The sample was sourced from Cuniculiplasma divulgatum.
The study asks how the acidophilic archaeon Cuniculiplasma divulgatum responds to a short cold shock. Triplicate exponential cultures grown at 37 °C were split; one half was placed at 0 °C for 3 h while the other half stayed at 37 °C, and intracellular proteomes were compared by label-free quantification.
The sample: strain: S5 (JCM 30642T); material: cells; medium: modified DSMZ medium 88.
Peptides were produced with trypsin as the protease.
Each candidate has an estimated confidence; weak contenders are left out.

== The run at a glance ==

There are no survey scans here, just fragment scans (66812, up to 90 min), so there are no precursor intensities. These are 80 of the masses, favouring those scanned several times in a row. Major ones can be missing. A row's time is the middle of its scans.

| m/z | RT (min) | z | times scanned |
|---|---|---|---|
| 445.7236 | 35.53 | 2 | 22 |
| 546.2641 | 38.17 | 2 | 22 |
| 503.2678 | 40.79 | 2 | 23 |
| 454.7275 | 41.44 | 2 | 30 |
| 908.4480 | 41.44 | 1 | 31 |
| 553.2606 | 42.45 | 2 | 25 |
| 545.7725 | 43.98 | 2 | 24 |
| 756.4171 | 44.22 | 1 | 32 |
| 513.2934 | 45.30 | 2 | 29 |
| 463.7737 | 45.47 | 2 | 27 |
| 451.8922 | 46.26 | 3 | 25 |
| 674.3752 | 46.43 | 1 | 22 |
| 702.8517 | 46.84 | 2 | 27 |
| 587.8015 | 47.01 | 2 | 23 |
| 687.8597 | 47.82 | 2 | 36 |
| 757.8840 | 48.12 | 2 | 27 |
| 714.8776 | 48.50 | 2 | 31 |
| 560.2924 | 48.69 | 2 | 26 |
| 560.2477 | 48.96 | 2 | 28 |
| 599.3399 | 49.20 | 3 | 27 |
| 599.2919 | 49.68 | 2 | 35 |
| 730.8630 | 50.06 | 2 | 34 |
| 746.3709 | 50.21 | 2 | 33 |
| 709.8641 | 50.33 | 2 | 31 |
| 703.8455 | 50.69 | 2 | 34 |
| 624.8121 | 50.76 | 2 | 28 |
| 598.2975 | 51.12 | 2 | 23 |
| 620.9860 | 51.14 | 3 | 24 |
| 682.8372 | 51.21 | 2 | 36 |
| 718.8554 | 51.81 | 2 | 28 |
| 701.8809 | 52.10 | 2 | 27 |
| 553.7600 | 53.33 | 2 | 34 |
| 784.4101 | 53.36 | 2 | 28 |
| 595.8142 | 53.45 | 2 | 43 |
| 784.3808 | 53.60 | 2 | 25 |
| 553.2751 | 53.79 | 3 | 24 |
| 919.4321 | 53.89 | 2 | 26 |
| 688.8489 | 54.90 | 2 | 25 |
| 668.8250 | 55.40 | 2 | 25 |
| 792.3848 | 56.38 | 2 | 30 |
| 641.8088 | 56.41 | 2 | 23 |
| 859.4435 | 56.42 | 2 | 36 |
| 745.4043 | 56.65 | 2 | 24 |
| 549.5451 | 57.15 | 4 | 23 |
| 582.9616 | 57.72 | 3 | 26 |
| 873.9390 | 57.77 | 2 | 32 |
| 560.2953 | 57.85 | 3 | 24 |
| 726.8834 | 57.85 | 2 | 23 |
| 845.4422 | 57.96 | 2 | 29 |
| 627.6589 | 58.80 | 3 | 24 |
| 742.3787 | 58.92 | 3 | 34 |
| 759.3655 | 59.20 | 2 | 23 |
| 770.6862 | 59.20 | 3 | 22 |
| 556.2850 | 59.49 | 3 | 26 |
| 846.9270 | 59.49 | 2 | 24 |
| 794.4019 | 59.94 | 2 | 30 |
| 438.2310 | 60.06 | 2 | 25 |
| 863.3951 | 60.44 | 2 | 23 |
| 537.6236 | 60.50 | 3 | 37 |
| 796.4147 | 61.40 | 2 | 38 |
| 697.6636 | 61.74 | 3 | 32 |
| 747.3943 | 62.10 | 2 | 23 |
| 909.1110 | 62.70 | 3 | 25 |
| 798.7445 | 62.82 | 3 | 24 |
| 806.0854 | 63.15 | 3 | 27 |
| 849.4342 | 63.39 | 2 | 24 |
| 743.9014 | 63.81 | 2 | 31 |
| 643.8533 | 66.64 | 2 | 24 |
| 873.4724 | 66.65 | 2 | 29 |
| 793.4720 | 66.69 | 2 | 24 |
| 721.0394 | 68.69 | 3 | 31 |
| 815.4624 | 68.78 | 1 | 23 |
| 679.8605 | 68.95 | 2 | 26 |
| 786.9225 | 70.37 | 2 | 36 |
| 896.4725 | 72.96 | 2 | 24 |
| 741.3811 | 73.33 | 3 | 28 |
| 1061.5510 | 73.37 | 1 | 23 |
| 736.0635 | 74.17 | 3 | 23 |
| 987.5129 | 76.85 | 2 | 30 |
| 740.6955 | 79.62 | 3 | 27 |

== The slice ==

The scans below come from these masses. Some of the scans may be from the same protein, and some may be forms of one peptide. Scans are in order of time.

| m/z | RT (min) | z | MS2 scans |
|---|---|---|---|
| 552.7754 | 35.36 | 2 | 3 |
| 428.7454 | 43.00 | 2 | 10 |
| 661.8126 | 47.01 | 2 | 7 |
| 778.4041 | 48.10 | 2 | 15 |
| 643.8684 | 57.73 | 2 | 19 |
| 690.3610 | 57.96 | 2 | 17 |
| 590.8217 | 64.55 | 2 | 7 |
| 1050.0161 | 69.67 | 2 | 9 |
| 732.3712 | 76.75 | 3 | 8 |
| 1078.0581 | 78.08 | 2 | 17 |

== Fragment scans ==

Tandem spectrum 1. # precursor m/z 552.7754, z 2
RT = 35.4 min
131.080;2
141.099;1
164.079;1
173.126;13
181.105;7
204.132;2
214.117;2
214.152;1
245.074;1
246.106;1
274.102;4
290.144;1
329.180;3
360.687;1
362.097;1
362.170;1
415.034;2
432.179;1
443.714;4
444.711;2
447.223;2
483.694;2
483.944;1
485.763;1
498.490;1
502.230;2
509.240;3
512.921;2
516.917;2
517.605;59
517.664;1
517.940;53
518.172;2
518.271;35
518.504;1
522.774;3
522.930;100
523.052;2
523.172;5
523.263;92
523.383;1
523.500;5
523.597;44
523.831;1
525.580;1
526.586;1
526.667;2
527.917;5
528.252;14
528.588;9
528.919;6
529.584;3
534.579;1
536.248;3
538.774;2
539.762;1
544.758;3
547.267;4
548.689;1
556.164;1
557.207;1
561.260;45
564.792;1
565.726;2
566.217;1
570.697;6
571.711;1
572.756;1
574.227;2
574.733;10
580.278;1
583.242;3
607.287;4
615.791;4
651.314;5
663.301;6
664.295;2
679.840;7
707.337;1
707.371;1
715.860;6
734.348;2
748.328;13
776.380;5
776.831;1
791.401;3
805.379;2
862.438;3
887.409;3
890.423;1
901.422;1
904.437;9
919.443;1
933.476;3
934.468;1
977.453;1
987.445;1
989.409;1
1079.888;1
Matched peaks: {"y2": 204.13, "y4": 447.22, "y6": 663.30, "y7": 776.38, "y8": 904.44, "b3": 329.18, "b8": 901.42, "y8-NH3": 887.41, "y8-H2O^2+": 443.71, "a2": 173.13}
Peptide call: TVQITDQDGK [highly likely]

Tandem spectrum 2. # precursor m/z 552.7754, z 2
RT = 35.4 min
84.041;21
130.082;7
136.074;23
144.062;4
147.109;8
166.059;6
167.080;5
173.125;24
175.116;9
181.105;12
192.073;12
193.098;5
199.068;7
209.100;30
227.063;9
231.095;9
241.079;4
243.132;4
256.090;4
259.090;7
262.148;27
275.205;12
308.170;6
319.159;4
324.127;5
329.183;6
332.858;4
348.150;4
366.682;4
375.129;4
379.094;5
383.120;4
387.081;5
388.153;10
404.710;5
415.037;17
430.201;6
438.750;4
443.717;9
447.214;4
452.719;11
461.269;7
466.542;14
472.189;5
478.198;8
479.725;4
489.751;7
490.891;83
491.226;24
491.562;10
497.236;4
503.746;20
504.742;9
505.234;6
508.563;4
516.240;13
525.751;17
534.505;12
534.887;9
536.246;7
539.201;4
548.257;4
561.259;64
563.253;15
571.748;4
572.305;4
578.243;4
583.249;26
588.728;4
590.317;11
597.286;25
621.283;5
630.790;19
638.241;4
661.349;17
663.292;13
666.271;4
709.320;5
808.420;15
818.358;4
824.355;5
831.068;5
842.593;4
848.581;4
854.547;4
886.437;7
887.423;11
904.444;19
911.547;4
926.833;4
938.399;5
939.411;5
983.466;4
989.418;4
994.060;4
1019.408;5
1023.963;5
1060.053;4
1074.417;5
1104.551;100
Same precursor as scan 1 and at about the same time. Recurring here: that scan's b3, y4, y6 and y8.
Matched peaks: {"y3": 319.16, "y4": 447.21, "y6": 663.29, "y8": 904.44, "y8^2+": 452.72, "b3": 329.18, "y4-NH3": 430.20, "y8-H2O": 886.44, "y8-NH3": 887.42, "y8-H2O^2+": 443.72, "precursor": 1104.55}
Peptide call: TVQITDQDGK [highly likely]

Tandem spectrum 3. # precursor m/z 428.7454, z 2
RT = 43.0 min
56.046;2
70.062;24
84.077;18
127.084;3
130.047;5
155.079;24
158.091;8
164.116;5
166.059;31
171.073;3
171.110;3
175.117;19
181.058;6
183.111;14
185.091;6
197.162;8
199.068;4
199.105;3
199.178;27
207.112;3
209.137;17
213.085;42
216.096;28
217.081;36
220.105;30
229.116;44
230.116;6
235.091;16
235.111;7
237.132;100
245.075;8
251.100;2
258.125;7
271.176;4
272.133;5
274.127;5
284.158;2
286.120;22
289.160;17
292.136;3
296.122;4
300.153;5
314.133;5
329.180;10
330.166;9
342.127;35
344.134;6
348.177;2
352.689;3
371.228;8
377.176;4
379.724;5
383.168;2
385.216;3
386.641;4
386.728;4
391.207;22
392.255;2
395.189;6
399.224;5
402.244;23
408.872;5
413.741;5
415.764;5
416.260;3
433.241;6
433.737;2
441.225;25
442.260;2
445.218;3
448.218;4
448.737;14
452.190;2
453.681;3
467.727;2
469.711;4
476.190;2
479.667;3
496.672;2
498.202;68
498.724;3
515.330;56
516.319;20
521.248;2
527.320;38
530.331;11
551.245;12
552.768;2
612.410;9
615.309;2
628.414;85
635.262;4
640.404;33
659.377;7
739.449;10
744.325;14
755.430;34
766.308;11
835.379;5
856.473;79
Matched peaks: nothing assigned
Peptide call: none found

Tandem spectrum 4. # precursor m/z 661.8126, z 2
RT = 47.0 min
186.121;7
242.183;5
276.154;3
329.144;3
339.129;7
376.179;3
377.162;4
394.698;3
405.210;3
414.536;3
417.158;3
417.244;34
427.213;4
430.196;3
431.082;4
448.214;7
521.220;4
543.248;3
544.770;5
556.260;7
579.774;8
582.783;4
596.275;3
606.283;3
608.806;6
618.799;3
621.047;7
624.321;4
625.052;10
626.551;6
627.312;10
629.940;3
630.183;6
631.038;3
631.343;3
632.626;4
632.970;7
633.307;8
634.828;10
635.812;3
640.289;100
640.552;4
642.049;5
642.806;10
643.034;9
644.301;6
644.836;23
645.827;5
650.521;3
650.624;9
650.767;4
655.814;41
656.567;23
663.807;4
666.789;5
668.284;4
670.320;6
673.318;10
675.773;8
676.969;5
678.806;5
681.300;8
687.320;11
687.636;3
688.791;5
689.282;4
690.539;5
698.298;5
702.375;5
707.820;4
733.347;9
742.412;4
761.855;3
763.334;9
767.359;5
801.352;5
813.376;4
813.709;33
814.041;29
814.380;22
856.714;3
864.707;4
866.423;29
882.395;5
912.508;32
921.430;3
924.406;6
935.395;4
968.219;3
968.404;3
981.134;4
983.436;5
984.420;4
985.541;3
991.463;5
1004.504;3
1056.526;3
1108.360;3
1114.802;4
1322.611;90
Matched peaks: nothing assigned
Peptide call: no peptide assigned

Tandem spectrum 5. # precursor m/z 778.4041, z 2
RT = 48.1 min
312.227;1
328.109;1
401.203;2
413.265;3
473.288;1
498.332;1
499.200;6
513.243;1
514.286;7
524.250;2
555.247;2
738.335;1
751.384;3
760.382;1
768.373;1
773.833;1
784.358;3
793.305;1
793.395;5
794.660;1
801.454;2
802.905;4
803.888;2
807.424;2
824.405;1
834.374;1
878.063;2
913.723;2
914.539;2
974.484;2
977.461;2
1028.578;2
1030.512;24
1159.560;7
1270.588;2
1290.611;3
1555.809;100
Matched peaks: {"y8": 801.45, "y9": 914.54, "y10": 1028.58, "b7-NH3": 738.34, "precursor": 1555.81}
Peptide call: QPNTSNLNLEAAGVK [about even]

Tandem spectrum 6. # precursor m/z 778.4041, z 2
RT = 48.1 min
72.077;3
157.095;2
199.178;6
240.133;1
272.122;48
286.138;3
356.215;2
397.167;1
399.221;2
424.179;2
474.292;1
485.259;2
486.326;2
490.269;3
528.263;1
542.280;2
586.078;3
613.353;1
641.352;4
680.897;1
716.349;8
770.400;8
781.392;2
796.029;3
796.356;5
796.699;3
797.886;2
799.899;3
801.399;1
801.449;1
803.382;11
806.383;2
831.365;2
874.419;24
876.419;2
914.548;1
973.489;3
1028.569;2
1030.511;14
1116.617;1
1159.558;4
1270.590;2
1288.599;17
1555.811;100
Matched peaks: {"y8": 801.45, "y9": 914.55, "y10": 1028.57, "b4-NH3": 424.18, "precursor": 1555.81}
Peptide call: QPNTSNLNLEAAGVK [about even]

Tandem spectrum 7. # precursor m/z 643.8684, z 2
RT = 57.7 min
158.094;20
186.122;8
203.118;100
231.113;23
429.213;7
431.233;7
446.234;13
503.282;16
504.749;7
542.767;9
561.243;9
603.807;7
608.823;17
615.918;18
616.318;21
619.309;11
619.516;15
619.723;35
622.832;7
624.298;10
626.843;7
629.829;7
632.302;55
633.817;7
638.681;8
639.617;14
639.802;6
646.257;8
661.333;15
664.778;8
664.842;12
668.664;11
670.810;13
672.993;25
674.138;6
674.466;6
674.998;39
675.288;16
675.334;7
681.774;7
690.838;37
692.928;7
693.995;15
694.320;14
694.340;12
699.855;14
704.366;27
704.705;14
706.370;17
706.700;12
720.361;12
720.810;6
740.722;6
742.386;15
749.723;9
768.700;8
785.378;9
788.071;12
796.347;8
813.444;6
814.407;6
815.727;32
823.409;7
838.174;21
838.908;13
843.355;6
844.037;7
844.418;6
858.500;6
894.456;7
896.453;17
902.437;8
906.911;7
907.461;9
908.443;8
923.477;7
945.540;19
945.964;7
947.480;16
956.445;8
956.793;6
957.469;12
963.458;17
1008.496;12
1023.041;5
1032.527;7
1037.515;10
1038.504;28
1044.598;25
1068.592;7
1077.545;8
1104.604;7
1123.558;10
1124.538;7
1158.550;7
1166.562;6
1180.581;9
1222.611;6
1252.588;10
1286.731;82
Matched peaks: {"y8": 858.50, "y9": 945.54, "y10": 1044.60, "y1-NH3": 158.09, "precursor": 1286.73}
Peptide call: IEVSEIIVATGR [highly likely]

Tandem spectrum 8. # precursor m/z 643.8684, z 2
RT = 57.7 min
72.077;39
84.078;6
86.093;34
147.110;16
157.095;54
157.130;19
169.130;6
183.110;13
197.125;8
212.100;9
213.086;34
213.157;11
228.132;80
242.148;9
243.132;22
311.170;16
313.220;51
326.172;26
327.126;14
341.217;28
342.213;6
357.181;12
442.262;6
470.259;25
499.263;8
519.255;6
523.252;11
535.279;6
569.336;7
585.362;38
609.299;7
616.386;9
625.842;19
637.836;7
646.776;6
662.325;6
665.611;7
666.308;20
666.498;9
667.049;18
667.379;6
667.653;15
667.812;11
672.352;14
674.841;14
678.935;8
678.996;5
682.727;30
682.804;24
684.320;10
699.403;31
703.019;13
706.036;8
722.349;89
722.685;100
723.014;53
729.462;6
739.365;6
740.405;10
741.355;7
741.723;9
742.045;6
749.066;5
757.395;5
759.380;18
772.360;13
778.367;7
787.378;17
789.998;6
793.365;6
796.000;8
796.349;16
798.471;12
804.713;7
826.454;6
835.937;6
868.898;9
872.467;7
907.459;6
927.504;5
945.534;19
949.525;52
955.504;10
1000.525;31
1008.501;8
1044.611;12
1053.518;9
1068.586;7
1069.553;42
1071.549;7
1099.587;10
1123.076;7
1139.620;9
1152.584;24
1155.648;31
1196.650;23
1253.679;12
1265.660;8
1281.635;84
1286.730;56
Matched peaks: {"y6": 616.39, "y7": 729.46, "y9": 945.53, "y10": 1044.61, "b2": 243.13, "y11-H2O": 1155.65, "precursor": 1286.73}
Peptide call: IEVSEIIVATGR [highly likely]

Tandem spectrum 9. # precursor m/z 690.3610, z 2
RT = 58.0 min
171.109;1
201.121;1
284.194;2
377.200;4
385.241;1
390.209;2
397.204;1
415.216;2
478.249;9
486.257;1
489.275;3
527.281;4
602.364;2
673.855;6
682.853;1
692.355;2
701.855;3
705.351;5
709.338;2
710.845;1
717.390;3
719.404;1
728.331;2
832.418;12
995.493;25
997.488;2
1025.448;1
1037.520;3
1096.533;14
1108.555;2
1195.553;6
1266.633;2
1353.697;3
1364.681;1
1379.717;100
Matched peaks: {"y4": 390.21, "y5": 489.28, "y6": 602.36, "y7": 717.39, "y8": 832.42, "y9": 995.49, "y10": 1096.53, "y12": 1266.63, "b3": 284.19, "b4": 385.24, "precursor": 1379.72}
Peptide call: LGLTYDDIVASGR [almost certain]

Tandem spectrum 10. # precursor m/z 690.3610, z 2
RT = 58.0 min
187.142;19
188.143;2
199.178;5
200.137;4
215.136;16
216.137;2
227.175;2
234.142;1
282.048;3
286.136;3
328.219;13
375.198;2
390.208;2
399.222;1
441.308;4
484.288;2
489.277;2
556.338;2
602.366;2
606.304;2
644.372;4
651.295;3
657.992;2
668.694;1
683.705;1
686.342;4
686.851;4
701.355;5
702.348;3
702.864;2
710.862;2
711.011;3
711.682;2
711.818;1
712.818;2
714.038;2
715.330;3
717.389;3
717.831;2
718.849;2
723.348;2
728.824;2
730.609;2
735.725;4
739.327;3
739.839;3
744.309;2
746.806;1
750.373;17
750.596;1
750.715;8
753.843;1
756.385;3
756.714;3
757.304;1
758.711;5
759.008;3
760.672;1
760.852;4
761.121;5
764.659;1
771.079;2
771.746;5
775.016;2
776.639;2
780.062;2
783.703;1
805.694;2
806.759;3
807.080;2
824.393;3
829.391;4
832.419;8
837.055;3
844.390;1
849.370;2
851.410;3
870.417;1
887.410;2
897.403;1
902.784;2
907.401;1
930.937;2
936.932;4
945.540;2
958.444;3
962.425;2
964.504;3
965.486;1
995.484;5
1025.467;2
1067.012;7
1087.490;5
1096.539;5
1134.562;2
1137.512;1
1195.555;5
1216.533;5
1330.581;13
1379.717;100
The same precursor as scan 9 and at about the same time. Shared peaks include scan 9's y4, y5, y6, y7, y8, y9 and y10.
Matched peaks: {"y4": 390.21, "y5": 489.28, "y6": 602.37, "y7": 717.39, "y8": 832.42, "y9": 995.48, "y10": 1096.54, "precursor": 1379.72}
Peptide call: LGLTYDDIVASGR [highly likely]

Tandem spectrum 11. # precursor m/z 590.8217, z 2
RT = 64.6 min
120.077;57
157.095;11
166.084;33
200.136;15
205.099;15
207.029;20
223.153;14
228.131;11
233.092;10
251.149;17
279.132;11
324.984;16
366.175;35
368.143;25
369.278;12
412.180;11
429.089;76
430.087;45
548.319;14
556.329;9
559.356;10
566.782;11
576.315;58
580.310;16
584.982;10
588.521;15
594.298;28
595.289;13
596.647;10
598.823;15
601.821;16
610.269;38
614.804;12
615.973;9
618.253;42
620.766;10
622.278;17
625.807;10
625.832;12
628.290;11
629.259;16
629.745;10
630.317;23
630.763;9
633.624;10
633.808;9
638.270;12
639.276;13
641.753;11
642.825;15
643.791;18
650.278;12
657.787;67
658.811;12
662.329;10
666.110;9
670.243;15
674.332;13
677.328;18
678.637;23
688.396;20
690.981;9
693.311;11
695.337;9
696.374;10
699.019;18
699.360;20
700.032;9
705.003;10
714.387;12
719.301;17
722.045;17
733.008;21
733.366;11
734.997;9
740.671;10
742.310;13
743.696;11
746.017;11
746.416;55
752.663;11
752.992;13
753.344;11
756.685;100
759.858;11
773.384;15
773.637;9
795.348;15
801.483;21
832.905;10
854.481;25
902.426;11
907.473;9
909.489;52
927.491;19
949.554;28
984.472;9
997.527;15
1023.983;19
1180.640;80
Matched peaks: {"y5": 559.36, "y6": 688.40, "y7": 801.48, "b2": 233.09, "b5": 622.28, "b8": 907.47, "a2": 205.10, "a5": 594.30, "precursor": 1180.64}
Peptide call: TMFLETLAVR [highly likely]

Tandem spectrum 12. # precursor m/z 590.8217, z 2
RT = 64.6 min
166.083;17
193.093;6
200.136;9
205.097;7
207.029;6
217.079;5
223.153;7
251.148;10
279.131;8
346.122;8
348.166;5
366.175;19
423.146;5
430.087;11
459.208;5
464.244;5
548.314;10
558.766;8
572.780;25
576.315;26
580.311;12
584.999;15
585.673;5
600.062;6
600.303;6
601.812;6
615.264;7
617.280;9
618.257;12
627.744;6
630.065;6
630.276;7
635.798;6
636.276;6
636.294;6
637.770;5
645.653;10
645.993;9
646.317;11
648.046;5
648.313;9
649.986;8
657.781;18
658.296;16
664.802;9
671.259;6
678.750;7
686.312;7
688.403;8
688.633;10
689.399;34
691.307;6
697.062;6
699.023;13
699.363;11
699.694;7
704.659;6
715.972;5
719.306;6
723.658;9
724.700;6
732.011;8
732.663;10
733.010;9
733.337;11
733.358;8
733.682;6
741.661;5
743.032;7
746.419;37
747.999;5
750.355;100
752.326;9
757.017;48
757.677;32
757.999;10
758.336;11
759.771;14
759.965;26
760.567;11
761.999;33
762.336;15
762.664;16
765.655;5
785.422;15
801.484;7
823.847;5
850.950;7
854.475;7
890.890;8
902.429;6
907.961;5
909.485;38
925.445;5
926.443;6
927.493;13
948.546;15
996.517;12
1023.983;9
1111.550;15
Matched peaks: {"y6": 688.40, "y7": 801.48, "y8": 948.55, "a2": 205.10}
Peptide call: TMFLETLAVR [highly likely]

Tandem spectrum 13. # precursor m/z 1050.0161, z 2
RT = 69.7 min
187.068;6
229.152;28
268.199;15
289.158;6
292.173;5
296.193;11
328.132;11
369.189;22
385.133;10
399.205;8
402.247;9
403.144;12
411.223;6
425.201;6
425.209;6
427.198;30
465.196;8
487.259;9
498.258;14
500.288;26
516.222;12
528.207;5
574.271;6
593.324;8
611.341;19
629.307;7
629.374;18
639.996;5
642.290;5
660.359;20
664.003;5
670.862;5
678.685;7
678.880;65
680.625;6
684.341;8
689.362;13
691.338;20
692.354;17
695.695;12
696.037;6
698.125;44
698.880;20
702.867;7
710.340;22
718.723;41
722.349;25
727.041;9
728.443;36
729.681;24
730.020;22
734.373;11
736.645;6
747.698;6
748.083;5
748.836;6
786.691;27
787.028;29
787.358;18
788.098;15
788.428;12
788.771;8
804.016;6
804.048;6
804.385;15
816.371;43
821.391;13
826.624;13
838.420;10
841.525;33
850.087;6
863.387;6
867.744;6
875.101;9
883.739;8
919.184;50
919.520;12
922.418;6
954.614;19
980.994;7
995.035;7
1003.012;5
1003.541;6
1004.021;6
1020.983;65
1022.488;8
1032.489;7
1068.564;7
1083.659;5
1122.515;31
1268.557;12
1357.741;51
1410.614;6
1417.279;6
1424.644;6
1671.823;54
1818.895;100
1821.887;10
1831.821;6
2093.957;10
Matched peaks: nothing assigned
Peptide call: no reliable match

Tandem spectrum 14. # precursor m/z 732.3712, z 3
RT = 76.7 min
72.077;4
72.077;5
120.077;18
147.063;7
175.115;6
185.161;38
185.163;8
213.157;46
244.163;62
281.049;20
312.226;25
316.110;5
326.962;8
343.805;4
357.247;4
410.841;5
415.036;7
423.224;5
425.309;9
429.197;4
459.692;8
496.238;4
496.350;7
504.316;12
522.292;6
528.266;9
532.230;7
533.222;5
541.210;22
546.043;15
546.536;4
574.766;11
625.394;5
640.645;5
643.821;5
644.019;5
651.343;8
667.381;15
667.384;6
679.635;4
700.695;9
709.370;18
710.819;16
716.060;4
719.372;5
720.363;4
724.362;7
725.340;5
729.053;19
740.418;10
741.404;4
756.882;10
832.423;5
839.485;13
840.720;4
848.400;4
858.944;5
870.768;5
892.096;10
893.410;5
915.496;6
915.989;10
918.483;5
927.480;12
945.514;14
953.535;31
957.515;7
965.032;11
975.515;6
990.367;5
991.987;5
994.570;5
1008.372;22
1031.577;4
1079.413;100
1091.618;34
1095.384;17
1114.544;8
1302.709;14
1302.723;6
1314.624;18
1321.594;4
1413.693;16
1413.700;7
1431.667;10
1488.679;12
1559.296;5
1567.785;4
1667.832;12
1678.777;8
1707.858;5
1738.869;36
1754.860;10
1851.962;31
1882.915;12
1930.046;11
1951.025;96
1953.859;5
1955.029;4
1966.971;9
Matched peaks: nothing assigned
Peptide call: no confident match

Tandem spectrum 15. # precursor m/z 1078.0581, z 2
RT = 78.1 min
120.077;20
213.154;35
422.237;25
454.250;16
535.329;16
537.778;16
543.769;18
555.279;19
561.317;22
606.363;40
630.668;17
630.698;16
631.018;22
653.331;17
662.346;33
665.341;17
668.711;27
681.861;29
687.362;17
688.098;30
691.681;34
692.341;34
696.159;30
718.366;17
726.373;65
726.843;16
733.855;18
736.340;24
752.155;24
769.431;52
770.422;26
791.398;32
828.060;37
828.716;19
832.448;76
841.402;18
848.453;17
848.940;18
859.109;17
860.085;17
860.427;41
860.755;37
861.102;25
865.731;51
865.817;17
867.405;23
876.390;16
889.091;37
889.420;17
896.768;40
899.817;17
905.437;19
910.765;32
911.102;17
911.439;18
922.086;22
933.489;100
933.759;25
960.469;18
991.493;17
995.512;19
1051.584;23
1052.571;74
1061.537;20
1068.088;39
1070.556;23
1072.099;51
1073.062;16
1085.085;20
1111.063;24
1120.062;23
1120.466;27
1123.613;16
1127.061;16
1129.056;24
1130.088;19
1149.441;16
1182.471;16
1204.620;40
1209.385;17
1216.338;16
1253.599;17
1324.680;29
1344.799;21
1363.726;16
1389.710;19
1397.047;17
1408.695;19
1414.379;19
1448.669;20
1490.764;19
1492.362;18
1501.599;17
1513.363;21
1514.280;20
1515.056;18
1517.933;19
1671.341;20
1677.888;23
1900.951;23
Matched peaks: {"y8": 832.45, "y9": 933.49, "y12": 1204.62, "y16^2+": 848.45, "y16-H2O": 1677.89}
Peptide call: TSSLANTIYASITGETDGIIK [about even]

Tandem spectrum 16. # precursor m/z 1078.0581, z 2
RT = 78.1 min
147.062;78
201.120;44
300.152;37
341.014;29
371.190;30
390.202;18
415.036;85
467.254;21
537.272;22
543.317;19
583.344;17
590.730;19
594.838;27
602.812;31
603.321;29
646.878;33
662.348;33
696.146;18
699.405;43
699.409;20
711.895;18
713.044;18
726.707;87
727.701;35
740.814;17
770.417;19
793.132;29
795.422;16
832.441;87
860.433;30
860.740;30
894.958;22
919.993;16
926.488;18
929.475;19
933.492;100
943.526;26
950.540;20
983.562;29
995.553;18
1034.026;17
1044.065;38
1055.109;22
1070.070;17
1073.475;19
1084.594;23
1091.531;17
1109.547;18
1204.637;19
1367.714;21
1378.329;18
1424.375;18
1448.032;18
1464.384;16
Matched peaks: {"y8": 832.44, "y9": 933.49, "y12": 1204.64, "y13": 1367.71, "b11": 1109.55, "b4-H2O": 371.19, "b8-H2O": 770.42, "b11-H2O": 1091.53}
Peptide call: TSSLANTIYASITGETDGIIK [highly likely]

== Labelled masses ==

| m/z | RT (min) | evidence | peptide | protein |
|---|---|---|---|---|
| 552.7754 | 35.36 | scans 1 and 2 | TVQITDQDGK | Heavy metal reductase (A0A1N5W4I8) |
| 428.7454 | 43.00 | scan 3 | unknown | - |
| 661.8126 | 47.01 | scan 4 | unknown | - |
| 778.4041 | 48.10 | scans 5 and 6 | QPNTSNLNLEAAGVK (uncertain) | Heavy metal reductase (A0A1N5W4I8), if the peptide is right |
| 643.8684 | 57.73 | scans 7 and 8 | IEVSEIIVATGR | Heavy metal reductase (A0A1N5W4I8) |
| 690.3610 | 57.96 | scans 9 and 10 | LGLTYDDIVASGR | Heavy metal reductase (A0A1N5W4I8) |
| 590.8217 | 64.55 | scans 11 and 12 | TMFLETLAVR | Heavy metal reductase (A0A1N5W4I8) |
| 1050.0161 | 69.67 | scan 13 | unknown | - |
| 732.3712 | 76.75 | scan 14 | unknown | - |
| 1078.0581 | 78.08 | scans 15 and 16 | TSSLANTIYASITGETDGIIK | Heavy metal reductase (A0A1N5W4I8) |

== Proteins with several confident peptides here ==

- Scans 1, 2, 7, 8, 9, 10, 11, 12 and 16: 5 peptides of Heavy metal reductase (CSP5_1625, A0A1N5W4I8). These scans cover residues 126-135, 267-278, 323-332, 384-404 and 437-449 of its 477 residues. Scans 5, 6 and 15 may belong here too.